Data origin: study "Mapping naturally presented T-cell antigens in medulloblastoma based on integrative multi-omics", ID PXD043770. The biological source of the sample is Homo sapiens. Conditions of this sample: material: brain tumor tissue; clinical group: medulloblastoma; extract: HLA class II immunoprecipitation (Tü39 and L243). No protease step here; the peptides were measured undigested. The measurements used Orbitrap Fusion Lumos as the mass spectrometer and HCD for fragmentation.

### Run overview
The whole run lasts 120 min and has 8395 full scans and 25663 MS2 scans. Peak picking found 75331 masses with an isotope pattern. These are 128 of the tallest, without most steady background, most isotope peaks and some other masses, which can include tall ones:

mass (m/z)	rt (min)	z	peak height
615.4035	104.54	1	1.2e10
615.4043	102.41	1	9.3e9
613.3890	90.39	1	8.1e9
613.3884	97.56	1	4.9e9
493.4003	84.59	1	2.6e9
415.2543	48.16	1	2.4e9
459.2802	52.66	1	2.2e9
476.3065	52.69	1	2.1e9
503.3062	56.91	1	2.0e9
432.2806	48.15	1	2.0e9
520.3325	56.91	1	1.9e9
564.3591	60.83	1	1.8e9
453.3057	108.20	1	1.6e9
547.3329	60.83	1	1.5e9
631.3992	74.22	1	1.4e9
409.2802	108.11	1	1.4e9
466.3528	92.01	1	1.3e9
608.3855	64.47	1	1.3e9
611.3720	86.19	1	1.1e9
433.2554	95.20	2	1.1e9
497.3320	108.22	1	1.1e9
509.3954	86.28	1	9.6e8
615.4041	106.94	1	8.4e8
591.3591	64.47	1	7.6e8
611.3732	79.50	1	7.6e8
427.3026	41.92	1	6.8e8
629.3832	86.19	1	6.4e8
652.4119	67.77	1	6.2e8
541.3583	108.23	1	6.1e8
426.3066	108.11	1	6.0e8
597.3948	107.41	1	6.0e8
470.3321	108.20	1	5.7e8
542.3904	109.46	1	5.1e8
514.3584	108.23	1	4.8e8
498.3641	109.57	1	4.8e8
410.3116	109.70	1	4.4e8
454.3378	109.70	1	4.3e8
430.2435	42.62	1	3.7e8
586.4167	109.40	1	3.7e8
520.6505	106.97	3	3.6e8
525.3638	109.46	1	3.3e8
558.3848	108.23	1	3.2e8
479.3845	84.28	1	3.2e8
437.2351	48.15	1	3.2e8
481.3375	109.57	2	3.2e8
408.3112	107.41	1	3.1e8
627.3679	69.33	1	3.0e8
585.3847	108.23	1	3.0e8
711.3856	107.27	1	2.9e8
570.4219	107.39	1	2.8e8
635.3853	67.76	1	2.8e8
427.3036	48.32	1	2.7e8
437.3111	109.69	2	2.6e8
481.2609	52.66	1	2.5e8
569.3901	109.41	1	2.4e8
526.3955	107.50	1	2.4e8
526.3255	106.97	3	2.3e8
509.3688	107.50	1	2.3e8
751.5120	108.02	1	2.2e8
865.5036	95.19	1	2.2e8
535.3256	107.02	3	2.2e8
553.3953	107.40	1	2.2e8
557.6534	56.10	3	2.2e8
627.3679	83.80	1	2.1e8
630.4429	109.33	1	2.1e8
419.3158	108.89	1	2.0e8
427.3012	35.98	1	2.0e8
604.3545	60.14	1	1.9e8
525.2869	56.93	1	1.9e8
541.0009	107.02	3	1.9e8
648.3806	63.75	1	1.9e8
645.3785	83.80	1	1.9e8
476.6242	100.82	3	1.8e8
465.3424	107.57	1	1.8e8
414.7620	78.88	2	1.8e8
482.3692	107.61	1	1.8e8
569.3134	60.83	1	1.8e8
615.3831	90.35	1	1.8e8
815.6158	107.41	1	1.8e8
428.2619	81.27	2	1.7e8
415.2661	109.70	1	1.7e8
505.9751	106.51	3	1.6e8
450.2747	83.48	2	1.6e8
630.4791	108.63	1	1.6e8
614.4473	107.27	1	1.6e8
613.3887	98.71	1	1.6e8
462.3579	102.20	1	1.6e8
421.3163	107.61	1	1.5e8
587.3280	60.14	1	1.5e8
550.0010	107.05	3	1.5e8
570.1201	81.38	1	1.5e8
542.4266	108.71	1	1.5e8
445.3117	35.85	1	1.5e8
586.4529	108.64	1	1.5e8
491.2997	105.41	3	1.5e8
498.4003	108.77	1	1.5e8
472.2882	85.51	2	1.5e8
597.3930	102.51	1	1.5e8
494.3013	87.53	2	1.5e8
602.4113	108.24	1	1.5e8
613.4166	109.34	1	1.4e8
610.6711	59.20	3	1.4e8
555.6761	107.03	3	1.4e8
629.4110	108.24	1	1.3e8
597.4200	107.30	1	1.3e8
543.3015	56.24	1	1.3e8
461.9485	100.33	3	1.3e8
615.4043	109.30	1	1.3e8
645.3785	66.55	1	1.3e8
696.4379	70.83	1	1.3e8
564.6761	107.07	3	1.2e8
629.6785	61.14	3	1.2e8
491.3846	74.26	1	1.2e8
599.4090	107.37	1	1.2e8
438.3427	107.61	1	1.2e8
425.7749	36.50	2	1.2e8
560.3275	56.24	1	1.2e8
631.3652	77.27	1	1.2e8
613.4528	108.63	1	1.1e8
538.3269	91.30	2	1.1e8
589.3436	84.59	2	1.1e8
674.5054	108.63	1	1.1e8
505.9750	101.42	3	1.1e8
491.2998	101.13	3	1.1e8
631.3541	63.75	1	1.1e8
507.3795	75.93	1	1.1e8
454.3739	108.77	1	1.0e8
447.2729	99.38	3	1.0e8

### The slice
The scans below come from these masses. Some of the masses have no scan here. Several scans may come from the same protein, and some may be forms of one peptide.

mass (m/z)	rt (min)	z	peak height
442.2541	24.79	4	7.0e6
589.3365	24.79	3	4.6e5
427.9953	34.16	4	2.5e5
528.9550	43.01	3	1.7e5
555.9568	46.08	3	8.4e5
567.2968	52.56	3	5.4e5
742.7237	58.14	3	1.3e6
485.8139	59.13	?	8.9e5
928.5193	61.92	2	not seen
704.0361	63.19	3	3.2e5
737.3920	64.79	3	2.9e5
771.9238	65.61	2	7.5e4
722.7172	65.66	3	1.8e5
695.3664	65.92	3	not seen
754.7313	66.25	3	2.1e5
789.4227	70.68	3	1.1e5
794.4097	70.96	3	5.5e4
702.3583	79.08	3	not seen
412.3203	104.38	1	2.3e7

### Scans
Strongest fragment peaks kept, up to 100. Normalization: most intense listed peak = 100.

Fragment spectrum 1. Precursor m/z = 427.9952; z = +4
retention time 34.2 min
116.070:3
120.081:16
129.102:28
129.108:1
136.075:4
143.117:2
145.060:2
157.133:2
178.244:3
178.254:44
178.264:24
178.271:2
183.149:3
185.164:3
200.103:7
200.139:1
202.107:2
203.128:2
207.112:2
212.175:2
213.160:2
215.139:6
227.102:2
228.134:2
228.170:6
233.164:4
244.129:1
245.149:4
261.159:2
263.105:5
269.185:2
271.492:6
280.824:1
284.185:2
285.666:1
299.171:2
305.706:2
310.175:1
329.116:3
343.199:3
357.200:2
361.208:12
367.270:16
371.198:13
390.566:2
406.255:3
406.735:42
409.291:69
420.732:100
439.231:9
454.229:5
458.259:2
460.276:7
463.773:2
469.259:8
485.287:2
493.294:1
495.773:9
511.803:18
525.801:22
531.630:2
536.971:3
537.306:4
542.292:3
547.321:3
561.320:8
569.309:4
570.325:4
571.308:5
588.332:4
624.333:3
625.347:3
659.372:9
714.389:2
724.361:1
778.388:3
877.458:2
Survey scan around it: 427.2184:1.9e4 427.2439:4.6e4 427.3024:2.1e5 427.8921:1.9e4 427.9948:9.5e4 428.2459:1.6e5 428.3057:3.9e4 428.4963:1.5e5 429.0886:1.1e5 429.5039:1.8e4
Candidate: RHGRAYVPIAQVKDV
Estimated confidence: 0.99
Protein: Transmembrane glycoprotein NMB (GPNMB, Q14956)
Peak assignments:
- imm Y, 136.075
- b7+++, 280.824
- y5-H2O++, 285.666
- int(AQV), 299.171
- y3-H2O, 343.199
- y3, 361.208
- b6++, 371.198
- b7++, 420.732
- y4, 460.276
- b8++, 469.259
- b9++, 525.801
- b10++, 561.320
- y5-H2O, 570.325
- y5-NH3, 571.308
- y5, 588.332
- b11++, 625.347
- y6, 659.372
- b6-NH3, 724.361

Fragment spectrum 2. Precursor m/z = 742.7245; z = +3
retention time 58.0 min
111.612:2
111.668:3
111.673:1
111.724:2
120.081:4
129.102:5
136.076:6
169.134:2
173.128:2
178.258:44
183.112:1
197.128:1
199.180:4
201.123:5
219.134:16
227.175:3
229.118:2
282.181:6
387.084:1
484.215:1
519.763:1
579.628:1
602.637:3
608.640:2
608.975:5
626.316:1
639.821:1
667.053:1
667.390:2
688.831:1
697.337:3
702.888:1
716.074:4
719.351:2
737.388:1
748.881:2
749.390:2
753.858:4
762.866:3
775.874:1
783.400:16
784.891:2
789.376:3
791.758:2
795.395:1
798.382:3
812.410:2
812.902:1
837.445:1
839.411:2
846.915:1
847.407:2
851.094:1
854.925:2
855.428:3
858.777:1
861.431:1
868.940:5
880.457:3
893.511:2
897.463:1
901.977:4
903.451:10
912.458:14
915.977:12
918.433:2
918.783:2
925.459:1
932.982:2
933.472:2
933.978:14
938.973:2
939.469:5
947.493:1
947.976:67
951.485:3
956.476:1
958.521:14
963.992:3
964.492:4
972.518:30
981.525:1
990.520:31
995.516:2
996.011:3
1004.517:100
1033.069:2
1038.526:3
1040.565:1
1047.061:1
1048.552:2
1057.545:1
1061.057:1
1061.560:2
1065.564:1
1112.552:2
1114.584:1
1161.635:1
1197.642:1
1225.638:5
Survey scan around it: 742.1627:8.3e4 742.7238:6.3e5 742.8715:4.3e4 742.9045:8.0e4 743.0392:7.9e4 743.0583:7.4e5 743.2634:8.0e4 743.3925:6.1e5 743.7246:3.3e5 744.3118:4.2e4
Candidate: ISVPDRDPASPLRM[Oxidation]ANSALIS
Estimated confidence: 0.99
Protein: Transmembrane glycoprotein NMB (GPNMB, Q14956)
Peak assignments:
- int(VP-CO), 169.134
- a2, 173.128
- b2-H2O, 183.112
- int(VP), 197.128
- int(LI-CO), 199.180
- b2, 201.123
- y2, 219.134
- int(LI), 227.175
- b3-H2O, 282.181
- int(PDRD), 484.215
- b10++, 519.763
- b13++, 702.888
- b7, 783.400
- b16++, 868.940
- b8, 880.457
- b17-H2O++, 903.451
- b17++, 912.458
- b9-H2O, 933.472
- b18-H2O++, 938.973
- b18-NH3++, 939.469
- b18++, 947.976
- b9, 951.485
- y18++, 963.992
- y18++ isotope, 964.492
- b19-H2O++, 995.516
- b19-NH3++, 996.011
- b19++, 1004.517
- b10, 1038.526
- b20++, 1061.057
- b20++ isotope, 1061.560

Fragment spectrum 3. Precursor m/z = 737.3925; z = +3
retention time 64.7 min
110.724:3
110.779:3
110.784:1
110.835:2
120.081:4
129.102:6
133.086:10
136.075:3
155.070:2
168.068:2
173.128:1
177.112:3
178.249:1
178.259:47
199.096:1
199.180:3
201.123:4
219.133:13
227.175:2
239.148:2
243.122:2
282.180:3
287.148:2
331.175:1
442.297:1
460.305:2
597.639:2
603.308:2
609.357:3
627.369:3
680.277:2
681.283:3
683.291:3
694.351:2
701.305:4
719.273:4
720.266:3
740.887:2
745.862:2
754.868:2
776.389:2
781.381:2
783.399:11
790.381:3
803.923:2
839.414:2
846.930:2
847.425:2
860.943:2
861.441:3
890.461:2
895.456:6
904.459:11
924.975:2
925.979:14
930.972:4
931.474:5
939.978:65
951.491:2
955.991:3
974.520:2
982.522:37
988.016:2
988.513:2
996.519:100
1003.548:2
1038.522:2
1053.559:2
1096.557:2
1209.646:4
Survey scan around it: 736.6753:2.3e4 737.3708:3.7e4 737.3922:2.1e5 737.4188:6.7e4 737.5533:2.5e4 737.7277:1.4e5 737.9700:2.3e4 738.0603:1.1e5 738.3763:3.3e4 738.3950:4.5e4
Against scan 2, this peptide measures about 16.00 Da lighter. Shared peaks include that scan's b2, b7, b9, b10 and y2. Moved by the same mass, divided by the ion's charge: that scan's b16++ to 860.943, b17++ to 904.459, b18++ to 939.978, b19++ to 996.519, y18++ to 955.991.
Candidate: ISVPDRDPASPLRMANSALIS
Estimated confidence: 0.99
Protein: Transmembrane glycoprotein NMB (GPNMB, Q14956)
Peak assignments:
- a2, 173.128
- int(LI-CO), 199.180
- b2, 201.123
- y2, 219.133
- int(LI), 227.175
- b3-H2O, 282.180
- b7, 783.399
- b15++, 803.923
- b16++, 860.943
- b16++ isotope, 861.441
- b17-H2O++, 895.456
- b17++, 904.459
- b18-H2O++, 930.972
- b18-H2O++ isotope, 931.474
- b18++, 939.978
- b9, 951.491
- y18++, 955.991
- b19++, 996.519
- b10, 1038.522

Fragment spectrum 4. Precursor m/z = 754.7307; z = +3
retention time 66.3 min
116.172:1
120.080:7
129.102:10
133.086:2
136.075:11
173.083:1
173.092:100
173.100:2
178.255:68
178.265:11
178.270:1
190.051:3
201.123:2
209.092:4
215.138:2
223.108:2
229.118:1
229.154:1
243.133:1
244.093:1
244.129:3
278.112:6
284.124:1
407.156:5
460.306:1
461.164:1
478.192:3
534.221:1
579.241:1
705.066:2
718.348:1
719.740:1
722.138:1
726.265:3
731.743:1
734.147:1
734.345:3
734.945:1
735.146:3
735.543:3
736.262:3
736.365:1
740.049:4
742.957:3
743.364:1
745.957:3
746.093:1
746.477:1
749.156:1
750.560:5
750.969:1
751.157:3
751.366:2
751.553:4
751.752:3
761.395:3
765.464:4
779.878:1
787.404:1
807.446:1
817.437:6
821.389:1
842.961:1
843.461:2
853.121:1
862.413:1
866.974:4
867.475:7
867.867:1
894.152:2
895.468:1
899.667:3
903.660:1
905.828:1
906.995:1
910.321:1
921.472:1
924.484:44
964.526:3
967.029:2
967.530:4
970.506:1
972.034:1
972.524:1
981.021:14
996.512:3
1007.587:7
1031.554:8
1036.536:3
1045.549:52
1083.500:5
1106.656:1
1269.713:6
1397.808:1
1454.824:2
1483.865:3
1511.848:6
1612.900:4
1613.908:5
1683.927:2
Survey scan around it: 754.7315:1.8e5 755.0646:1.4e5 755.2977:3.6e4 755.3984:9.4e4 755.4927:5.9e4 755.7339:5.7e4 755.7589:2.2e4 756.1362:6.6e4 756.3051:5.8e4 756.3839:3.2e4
Candidate: YNEATGGKYVPRAILVDLEPG
Estimated confidence: 0.99
Protein: Tubulin beta chain (TUBB, P07437)
Peak assignments:
- imm Y, 136.075
- y2, 173.092
- int(DL-CO), 201.123
- int(LE-CO), 215.138
- int(DL), 229.118
- int(LE), 243.133
- int(NE), 244.093
- b2, 278.112
- y3-H2O, 284.124
- b3, 407.156
- b4-NH3, 461.164
- b4, 478.192
- b5, 579.241
- b15++, 817.437
- b16++, 866.974
- b16++ isotope, 867.475
- b17++, 924.484
- b18-NH3++, 972.524
- b18++, 981.021
- b19-H2O++, 1036.536
- b19++, 1045.549
- b10, 1083.500
- y16, 1683.927

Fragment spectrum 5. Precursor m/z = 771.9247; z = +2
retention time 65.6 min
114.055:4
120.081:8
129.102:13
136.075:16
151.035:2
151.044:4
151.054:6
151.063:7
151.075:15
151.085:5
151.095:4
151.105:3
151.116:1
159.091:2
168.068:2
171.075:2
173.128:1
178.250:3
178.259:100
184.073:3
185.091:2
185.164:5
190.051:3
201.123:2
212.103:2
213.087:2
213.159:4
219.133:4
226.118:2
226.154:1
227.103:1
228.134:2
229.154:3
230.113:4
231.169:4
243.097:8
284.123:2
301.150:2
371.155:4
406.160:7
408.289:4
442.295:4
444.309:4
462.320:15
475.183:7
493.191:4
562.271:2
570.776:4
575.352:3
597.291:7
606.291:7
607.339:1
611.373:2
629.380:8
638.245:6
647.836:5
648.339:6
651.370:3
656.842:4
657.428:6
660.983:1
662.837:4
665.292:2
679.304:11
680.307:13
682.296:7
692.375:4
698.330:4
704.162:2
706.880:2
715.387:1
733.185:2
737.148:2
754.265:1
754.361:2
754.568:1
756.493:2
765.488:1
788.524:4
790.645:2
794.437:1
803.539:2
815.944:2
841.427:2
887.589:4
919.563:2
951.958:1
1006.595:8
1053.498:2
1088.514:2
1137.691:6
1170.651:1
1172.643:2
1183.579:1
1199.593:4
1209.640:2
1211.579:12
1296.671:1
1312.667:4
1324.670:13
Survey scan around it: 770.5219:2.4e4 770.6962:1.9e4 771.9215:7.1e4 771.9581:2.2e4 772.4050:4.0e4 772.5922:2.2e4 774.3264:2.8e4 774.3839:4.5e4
Candidate: [Acetyl]-AEYSYVKSTKLVL
Estimated confidence: 0.99
Protein: Protein FRG1 (FRG1, Q14331)
Peak assignments:
- b1, 114.055
- imm Y, 136.075
- y2-H2O, 213.159
- y2, 231.169
- b2, 243.097
- b3, 406.160
- b4-H2O, 475.183
- b4, 493.191
- b5-H2O, 638.245
- b11-H2O++, 647.836
- b11-H2O++ isotope, 648.339
- b11++, 656.842
- y12-NH3++, 706.880
- y7, 788.524
- y8, 887.589
- y10, 1137.691
- b10, 1199.593
- b11, 1312.667

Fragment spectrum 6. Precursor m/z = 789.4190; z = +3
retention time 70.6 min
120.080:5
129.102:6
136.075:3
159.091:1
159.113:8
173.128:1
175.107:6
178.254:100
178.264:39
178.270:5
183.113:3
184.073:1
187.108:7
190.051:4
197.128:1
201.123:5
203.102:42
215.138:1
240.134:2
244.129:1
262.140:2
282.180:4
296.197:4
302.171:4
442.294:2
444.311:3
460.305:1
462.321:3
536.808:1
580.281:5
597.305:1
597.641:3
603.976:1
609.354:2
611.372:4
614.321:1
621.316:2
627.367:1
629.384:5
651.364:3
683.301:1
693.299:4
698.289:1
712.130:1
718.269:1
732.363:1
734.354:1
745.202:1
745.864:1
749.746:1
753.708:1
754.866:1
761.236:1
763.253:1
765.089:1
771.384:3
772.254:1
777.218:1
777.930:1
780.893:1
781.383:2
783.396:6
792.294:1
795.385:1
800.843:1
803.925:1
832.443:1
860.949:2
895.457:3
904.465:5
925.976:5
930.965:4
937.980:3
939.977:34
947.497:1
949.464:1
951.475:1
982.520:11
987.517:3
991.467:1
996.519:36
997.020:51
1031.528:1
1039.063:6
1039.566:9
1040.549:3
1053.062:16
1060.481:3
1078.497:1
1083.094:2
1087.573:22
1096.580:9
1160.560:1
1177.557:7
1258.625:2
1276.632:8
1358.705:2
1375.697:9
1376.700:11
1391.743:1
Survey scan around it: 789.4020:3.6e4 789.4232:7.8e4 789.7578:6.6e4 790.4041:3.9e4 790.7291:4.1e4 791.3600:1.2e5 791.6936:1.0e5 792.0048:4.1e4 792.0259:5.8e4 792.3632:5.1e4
Compared with scan 3, the neutral mass is about 156.08 Da heavier. Shared peaks include that scan's b2, b7, b15++, b16++, b17++, b18++ and b19++.
Candidate: ISVPDRDPASPLRMANSALISVG
Estimated confidence: 0.90
Protein: Transmembrane glycoprotein NMB (GPNMB, Q14956)
Peak assignments:
- a2, 173.128
- y2, 175.107
- b2-H2O, 183.113
- b2, 201.123
- y3-H2O, 244.129
- y3, 262.140
- b3-H2O, 282.180
- b7, 783.396
- b15++, 803.925
- b16++, 860.949
- b17-H2O++, 895.457
- b17++, 904.465
- b18-H2O++, 930.965
- b18++, 939.977
- b19-H2O++, 987.517
- b19++, 996.519
- b19++ isotope, 997.020
- b20++, 1053.062
- b21-H2O++, 1087.573
- b21++, 1096.580

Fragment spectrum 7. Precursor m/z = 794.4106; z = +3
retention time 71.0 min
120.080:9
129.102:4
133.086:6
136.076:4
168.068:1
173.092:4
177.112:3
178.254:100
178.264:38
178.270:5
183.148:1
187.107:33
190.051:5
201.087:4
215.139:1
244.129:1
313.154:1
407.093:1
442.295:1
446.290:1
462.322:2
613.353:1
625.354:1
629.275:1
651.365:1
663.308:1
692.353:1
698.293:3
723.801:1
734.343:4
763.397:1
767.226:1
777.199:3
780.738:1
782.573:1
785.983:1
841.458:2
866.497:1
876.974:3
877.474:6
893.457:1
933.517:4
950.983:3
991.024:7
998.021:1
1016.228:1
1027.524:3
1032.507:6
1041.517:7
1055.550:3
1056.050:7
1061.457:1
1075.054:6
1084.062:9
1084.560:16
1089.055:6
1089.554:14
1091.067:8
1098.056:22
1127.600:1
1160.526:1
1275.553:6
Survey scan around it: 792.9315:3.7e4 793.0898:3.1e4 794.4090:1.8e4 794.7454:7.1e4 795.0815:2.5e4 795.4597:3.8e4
Candidate: EAAEDIAYQLSRSRNITYLPA
Estimated confidence: 0.90
Protein: Prohibitin 1 (PHB1, P35232)
Peak assignments:
- imm Y, 136.076
- a2, 173.092
- y2, 187.107
- b2, 201.087
- a3, 244.129
- b6, 629.275
- y14++, 841.458
- y15++, 876.974
- y15++ isotope, 877.474
- y16++, 933.517
- b17-H2O++, 950.983
- y17++, 991.024
- b18-H2O++, 1032.507
- b18++, 1041.517
- y18++, 1055.550
- y18++ isotope, 1056.050
- b19-H2O++, 1089.055
- b19-NH3++, 1089.554
- y19++, 1091.067
- b19++, 1098.056

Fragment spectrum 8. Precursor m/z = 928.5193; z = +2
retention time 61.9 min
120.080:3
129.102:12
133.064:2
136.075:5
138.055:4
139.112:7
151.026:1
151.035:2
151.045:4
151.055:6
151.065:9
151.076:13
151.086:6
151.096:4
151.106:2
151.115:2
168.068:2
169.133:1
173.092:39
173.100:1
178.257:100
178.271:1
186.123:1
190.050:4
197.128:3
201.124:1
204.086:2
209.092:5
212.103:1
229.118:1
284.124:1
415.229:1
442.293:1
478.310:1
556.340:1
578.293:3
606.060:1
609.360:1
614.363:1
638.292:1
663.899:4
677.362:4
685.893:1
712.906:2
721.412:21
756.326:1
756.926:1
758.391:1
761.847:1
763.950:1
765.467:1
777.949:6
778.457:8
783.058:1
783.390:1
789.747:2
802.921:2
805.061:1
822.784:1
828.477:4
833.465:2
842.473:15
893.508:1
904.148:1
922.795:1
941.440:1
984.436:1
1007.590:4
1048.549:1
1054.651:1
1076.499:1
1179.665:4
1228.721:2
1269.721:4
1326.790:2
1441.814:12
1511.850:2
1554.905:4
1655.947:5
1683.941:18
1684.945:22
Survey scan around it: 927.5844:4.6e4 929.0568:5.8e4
Relative to scan 4, the neutral mass is about 406.15 Da lighter. Shifted by that mass, divided by the ion's charge: scan 4's b5 to 173.092 (b2 here), b10 to 677.362 (b7 here), b15++ to 614.363 (b12++ here), b16++ to 663.899 (b13++ here), b17++ to 721.412 (b14++ here).
Candidate: ATGGKYVPRAILVDLEPG
Estimated confidence: 0.98
Protein: Tubulin beta chain (TUBB, P07437)
Peak assignments:
- imm Y, 136.075
- b2, 173.092
- b3-H2O, 212.103
- y3-H2O, 284.124
- b5, 415.229
- b6, 578.293
- b12++, 614.363
- b13++, 663.899
- b7, 677.362
- b14++, 721.412
- b15++, 777.949
- b15++ isotope, 778.457
- b16-H2O++, 833.465
- b16++, 842.473
- y11, 1179.665
- b13, 1326.790
- b14, 1441.814
- b15, 1554.905
- a16, 1655.947
- b16, 1683.941
- b16 isotope, 1684.945

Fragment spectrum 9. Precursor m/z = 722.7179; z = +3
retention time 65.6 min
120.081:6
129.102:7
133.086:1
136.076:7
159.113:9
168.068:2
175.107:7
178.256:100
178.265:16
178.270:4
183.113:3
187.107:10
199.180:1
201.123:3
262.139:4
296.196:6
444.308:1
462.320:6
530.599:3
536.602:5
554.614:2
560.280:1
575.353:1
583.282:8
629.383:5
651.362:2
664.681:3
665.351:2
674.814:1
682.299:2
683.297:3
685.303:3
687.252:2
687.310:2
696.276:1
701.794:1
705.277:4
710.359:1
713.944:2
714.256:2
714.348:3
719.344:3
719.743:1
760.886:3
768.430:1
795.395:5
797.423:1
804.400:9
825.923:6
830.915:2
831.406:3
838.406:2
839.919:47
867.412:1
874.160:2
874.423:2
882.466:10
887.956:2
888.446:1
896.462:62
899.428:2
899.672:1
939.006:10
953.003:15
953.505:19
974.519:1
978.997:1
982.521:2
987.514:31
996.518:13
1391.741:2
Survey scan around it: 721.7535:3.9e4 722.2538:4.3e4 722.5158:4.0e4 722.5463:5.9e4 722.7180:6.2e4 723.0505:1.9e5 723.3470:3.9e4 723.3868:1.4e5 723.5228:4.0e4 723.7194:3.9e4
Compared with scan 6, the neutral mass is about 200.10 Da lighter. The peaks in common include that scan's y2 and y3. Moved by the same mass, divided by the ion's charge: scan 6's b7 to 583.282 (b5 here), b16++ to 760.886 (b14++ here), b17++ to 804.400 (b15++ here), b18++ to 839.919 (b16++ here), b19++ to 896.462 (b17++ here).
Candidate: VPDRDPASPLRMANSALISVG
Estimated confidence: 0.90
Protein: Transmembrane glycoprotein NMB (GPNMB, Q14956)
Peak assignments:
- int(SV-CO), 159.113
- y2, 175.107
- int(IS-H2O), 183.113
- int(SV), 187.107
- int(IS), 201.123
- y3, 262.139
- b5, 583.282
- b14++, 760.886
- b15-H2O++, 795.395
- b15++, 804.400
- b16-H2O++, 830.915
- b16-NH3++, 831.406
- b8, 838.406
- b16++, 839.919
- b17-NH3++, 887.956
- b17++, 896.462
- b18++, 953.003
- b18++ isotope, 953.505
- b19-H2O++, 987.514
- b19++, 996.518

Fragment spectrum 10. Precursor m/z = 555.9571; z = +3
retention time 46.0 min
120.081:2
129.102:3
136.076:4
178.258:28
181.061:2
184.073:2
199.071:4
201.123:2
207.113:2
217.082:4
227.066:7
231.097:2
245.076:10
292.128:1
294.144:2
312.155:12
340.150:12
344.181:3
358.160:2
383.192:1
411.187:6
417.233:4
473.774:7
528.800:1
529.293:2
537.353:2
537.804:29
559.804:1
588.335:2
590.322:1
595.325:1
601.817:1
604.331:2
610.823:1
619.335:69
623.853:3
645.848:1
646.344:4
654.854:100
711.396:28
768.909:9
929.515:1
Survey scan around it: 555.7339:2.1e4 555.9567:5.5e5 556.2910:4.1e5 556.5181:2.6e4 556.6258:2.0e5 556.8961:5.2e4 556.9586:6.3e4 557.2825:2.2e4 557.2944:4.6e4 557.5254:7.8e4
Candidate: EDIAYQLSRSRNIT
Estimated confidence: 0.99
Protein: Prohibitin 1 (PHB1, P35232)
Peak assignments:
- imm Y, 136.076
- int(LS), 201.123
- a2, 217.082
- b2-H2O, 227.066
- b2, 245.076
- int(YQ), 292.128
- b3-H2O, 340.150
- b3, 358.160
- b4-H2O, 411.187
- y7++, 417.233
- y8++, 473.774
- y9-H2O++, 528.800
- y9-NH3++, 529.293
- y9++, 537.804
- y5, 590.322
- y10-NH3++, 610.823
- y10++, 619.335
- y11-H2O++, 645.848
- y11-NH3++, 646.344
- y11++, 654.854
- y12++, 711.396
- y13++, 768.909
- y8-NH3, 929.515

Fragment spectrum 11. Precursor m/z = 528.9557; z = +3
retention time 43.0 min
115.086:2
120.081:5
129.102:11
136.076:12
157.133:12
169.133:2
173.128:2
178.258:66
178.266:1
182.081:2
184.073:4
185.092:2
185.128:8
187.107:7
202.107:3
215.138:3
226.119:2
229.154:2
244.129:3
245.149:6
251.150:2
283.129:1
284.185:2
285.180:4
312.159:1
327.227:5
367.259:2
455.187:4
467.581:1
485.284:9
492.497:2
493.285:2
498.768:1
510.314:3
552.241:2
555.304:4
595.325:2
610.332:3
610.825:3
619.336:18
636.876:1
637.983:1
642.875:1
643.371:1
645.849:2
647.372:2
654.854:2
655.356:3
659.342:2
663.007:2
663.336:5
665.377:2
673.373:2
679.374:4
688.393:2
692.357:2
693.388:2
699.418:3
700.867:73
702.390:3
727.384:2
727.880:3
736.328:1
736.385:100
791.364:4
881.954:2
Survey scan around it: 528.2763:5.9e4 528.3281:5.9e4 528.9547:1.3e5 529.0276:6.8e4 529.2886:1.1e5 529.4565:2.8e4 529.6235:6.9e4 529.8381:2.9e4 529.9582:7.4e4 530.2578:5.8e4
Candidate: IAYQLSRSRNITY
Estimated confidence: 0.99
Protein: Prohibitin 1 (PHB1, P35232)
Peak assignments:
- imm Y, 136.076
- a2, 157.133
- y1, 182.081
- b2, 185.128
- int(IT), 215.138
- y2, 283.129
- y11+++, 467.581
- int(QLSR), 485.284
- y8++, 498.768
- y9++, 555.304
- b10++, 595.325
- y10-H2O++, 610.332
- y10-NH3++, 610.825
- y10++, 619.336
- b6-NH3, 659.342
- y11-NH3++, 692.357
- b12-H2O++, 693.388
- y11++, 700.867
- b12++, 702.390
- y12-H2O++, 727.384
- y12-H2O++ isotope, 727.880
- y12++, 736.385

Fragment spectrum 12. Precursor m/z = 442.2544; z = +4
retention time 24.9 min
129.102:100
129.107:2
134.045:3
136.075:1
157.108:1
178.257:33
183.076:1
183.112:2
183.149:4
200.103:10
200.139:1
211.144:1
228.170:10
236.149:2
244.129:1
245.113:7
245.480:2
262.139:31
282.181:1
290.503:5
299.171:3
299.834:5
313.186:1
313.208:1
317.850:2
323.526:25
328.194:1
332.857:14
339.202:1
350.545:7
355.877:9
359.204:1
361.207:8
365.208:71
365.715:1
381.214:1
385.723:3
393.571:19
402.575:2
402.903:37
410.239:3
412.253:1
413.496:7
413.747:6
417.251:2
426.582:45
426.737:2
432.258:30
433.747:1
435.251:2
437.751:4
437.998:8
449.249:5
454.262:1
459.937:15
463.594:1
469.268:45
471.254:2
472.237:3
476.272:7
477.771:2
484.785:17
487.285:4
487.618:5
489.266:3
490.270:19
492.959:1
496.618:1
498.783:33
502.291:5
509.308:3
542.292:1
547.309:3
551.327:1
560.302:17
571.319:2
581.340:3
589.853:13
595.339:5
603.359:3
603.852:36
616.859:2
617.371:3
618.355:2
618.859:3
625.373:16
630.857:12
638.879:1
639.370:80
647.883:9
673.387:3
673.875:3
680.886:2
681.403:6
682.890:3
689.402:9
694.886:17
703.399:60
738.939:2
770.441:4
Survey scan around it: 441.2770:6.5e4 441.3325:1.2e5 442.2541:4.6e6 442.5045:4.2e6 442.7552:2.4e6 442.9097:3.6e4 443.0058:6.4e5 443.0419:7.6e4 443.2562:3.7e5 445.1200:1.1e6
Candidate: RRHGRAYVPIAQVKD
Estimated confidence: 0.99
Protein: Transmembrane glycoprotein NMB (GPNMB, Q14956)
Peak assignments:
- y1, 134.045
- imm Y, 136.075
- b2++, 157.108
- int(PI-CO), 183.149
- int(AQ), 200.103
- int(PI), 211.144
- int(VK), 228.170
- y2-H2O, 244.129
- y2-NH3, 245.113
- b6+++, 245.480
- y2, 262.139
- int(PIA), 282.181
- int(AQV), 299.171
- b7+++, 299.834
- int(IAQ), 313.186
- b2, 313.208
- y6-H2O++, 328.194
- b8+++, 332.857
- b6-NH3++, 359.204
- y3, 361.207
- b9+++, 365.208
- y7++, 385.723
- b10+++, 402.903
- int(PIAQ), 410.239
- int(IAQV), 412.253
- b11+++, 426.582
- b3-H2O, 432.258
- precursor-H2O++++, 437.751
- precursor-NH3++++, 437.998
- b7++, 449.249
- b12+++, 469.268
- y4-H2O, 471.254
- y4-NH3, 472.237
- y4, 489.266
- b8++, 498.783
- b13+++, 502.291
- int(PIAQV), 509.308
- y5-H2O, 542.292
- b9++, 547.309
- y5, 560.302
- b10-NH3++, 595.339
- b10++, 603.852
- b11-NH3++, 630.857
- b11++, 639.370
- y6, 673.387
- b12-NH3++, 694.886
- b12++, 703.399
- y7, 770.441

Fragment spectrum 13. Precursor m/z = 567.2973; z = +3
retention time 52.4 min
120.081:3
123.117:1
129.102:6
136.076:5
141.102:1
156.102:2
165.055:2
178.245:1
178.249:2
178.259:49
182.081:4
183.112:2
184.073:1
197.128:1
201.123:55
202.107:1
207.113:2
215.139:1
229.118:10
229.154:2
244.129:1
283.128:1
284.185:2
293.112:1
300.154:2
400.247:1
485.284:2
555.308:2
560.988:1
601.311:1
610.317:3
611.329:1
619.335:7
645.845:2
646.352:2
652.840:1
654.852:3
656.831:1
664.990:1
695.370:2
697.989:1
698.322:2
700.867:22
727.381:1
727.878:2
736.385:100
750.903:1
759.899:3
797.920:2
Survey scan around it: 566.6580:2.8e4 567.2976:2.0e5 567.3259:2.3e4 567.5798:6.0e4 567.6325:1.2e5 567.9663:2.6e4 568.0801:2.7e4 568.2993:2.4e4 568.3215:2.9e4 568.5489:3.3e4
Against scan 11, this peptide measures about 115.02 Da heavier. Recurring here: that scan's y1, y2, y9++, y10++, y11++ and y12++. Moved by the same mass, divided by the ion's charge: scan 11's b2 to 300.154 (b3 here), b10++ to 652.840 (b11++ here), b12++ to 759.899 (b13++ here).
Candidate: DIAYQLSRSRNITY
Estimated confidence: 0.99
Protein: Prohibitin 1 (PHB1, P35232)
Peak assignments:
- imm Y, 136.076
- y1, 182.081
- int(IT-H2O), 197.128
- a2, 201.123
- int(IT), 215.139
- b2, 229.118
- y2, 283.128
- b3, 300.154
- int(QLSR), 485.284
- y9++, 555.308
- y10++, 619.335
- b11++, 652.840
- y11++, 700.867
- y12-H2O++, 727.381
- y12-NH3++, 727.878
- y12++, 736.385
- b13-H2O++, 750.903
- b13++, 759.899

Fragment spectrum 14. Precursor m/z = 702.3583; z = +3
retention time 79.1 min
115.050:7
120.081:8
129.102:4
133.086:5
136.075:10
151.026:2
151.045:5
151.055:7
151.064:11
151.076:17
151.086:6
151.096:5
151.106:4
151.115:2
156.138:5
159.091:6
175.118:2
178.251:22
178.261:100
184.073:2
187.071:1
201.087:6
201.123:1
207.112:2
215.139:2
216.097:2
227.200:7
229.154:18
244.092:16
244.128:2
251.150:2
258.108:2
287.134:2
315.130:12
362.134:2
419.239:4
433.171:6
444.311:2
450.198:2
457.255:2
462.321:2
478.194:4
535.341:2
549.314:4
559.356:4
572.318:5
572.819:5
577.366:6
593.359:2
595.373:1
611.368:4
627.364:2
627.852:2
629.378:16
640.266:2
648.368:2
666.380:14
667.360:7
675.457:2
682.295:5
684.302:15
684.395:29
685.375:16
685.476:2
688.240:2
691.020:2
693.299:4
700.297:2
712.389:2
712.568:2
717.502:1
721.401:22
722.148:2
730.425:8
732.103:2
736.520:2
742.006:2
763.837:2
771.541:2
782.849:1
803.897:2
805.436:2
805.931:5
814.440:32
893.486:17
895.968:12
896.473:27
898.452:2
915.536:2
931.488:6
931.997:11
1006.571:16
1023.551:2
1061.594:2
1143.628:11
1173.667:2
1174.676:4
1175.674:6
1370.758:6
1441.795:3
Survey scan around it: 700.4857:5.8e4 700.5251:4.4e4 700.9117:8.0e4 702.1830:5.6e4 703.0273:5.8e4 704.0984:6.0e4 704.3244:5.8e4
Candidate: GGEAYWAGGLHLYTPLPFR
Estimated confidence: 0.99
Protein: Sorting and assembly machinery component 50 homolog (SAMM50, Q9Y512)
Peak assignments:
- b2, 115.050
- imm F, 120.081
- imm Y, 136.075
- imm W, 159.091
- y1, 175.118
- a3, 216.097
- b3, 244.092
- int(GEA), 258.108
- a4, 287.134
- b4, 315.130
- y3, 419.239
- a5, 450.198
- b5, 478.194
- y9++, 572.318
- y9++ isotope, 572.819
- y5, 629.378
- y11-H2O++, 648.368
- y13-H2O++, 712.389
- y13++, 721.401
- y6, 730.425
- y14-H2O++, 805.436
- y14-NH3++, 805.931
- y14++, 814.440
- y7, 893.486
- y15++, 895.968
- y16++, 931.488
- y16++ isotope, 931.997
- y8, 1006.571
- y9, 1143.628
- y12, 1370.758
- y13, 1441.795

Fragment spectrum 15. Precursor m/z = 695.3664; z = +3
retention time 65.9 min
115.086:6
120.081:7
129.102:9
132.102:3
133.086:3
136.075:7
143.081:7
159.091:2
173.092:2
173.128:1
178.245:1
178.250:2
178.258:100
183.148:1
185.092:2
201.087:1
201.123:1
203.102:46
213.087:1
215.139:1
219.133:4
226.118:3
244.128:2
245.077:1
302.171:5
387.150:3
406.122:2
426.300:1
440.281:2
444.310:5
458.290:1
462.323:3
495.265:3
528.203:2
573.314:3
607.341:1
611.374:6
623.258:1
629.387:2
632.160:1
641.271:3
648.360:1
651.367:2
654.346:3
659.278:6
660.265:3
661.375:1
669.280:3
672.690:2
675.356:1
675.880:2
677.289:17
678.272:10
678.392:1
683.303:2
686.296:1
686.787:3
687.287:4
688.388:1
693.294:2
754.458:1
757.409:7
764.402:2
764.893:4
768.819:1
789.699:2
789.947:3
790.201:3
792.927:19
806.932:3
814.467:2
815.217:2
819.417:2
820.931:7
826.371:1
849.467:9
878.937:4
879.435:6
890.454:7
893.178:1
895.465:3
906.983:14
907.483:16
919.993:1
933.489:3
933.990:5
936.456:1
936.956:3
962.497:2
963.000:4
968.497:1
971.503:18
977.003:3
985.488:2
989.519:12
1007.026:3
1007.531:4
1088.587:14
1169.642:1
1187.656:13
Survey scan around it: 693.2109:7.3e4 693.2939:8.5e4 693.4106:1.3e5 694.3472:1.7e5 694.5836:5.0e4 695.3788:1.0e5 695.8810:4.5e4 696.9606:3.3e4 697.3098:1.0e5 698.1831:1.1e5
Candidate: AAEDIAYQLSRSRNITYL
Estimated confidence: 0.99
Protein: Prohibitin 1 (PHB1, P35232)
Peak assignments:
- a2, 115.086
- y1, 132.102
- imm Y, 136.075
- b2, 143.081
- a3, 244.128
- b4, 387.150
- y11++, 675.880
- y12++, 757.409
- y13++, 792.927
- y14++, 849.467
- b16++, 895.465
- y15++, 906.983
- y15++ isotope, 907.483
- y16-H2O++, 962.497
- y16-H2O++ isotope, 963.000
- y16++, 971.503
- y17++, 1007.026
- y17++ isotope, 1007.531

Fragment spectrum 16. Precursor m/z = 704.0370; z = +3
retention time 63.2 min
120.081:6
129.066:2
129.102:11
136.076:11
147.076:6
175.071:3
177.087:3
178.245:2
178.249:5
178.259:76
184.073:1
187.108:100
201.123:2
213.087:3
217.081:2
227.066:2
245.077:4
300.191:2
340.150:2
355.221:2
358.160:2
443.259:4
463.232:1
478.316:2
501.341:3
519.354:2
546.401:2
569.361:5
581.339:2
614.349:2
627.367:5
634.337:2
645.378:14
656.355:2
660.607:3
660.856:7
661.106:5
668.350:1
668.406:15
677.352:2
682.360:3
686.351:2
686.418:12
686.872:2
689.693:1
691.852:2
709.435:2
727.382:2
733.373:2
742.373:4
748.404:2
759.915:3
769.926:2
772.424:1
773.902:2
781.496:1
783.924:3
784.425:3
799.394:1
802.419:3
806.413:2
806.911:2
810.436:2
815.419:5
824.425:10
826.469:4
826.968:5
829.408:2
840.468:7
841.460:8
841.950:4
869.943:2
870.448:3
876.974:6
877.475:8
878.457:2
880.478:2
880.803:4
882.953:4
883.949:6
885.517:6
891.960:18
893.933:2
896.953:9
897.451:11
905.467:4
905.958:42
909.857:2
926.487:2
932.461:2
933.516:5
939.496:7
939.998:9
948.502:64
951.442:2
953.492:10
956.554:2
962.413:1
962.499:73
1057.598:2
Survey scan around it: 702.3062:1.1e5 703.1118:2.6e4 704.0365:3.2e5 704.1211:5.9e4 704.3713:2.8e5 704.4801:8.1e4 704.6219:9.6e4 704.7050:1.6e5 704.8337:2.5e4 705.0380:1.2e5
Relative to scan 7, the neutral mass is about 271.12 Da lighter. Shared peaks include that scan's y2, y14++, y15++ and y16++. Moved by the same mass, divided by the ion's charge: that scan's b6 to 358.160 (b3 here), b18++ to 905.958 (b15++ here), b19++ to 962.499 (b16++ here).
Candidate: EDIAYQLSRSRNITYLPA
Estimated confidence: 0.90
Protein: Prohibitin 1 (PHB1, P35232)
Peak assignments:
- imm Y, 136.076
- y2, 187.108
- int(LS), 201.123
- a2, 217.081
- b2-H2O, 227.066
- b2, 245.077
- y3, 300.191
- b3-H2O, 340.150
- b3, 358.160
- y13++, 759.915
- b13++, 773.902
- b14-H2O++, 815.419
- b14++, 824.425
- y14++, 841.460
- y15++, 876.974
- y15++ isotope, 877.475
- b15-H2O++, 896.953
- b15-NH3++, 897.451
- b15++, 905.958
- y16++, 933.516
- b16-H2O++, 953.492
- b16++, 962.499

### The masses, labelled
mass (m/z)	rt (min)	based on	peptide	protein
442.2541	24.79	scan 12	RRHGRAYVPIAQVKD	GPNMB
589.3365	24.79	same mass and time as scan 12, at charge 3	RRHGRAYVPIAQVKD	GPNMB
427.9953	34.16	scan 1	RHGRAYVPIAQVKDV	GPNMB
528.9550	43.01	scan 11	IAYQLSRSRNITY	PHB1
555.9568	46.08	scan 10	EDIAYQLSRSRNIT	PHB1
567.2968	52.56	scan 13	DIAYQLSRSRNITY	PHB1
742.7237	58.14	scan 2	ISVPDRDPASPLRM[Oxidation]ANSALIS	GPNMB
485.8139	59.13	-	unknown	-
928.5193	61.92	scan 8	ATGGKYVPRAILVDLEPG	TUBB
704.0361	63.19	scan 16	EDIAYQLSRSRNITYLPA	PHB1
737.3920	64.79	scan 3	ISVPDRDPASPLRMANSALIS	GPNMB
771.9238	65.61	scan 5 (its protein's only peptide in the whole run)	[Acetyl]-AEYSYVKSTKLVL	FRG1 (rests on one peptide)
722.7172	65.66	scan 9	VPDRDPASPLRMANSALISVG	GPNMB
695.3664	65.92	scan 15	AAEDIAYQLSRSRNITYL	PHB1
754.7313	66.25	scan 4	YNEATGGKYVPRAILVDLEPG	TUBB
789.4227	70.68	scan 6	ISVPDRDPASPLRMANSALISVG	GPNMB
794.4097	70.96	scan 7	EAAEDIAYQLSRSRNITYLPA	PHB1
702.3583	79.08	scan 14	GGEAYWAGGLHLYTPLPFR	SAMM50
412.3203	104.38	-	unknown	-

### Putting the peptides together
- Scans 1, 2, 3, 6, 9 and 12: 5 peptides of Transmembrane glycoprotein NMB (GPNMB, Q14956). These scans cover residues 214-229 and 483-505 of its 572 residues.
- Scans 4 and 8: 2 peptides of Tubulin beta chain (TUBB, P07437). These scans cover residues 51-71 of its 444 residues.
- Scans 7, 10, 11, 13, 15 and 16: 6 peptides of Prohibitin 1 (PHB1, P35232). These scans cover residues 242-262 of its 272 residues.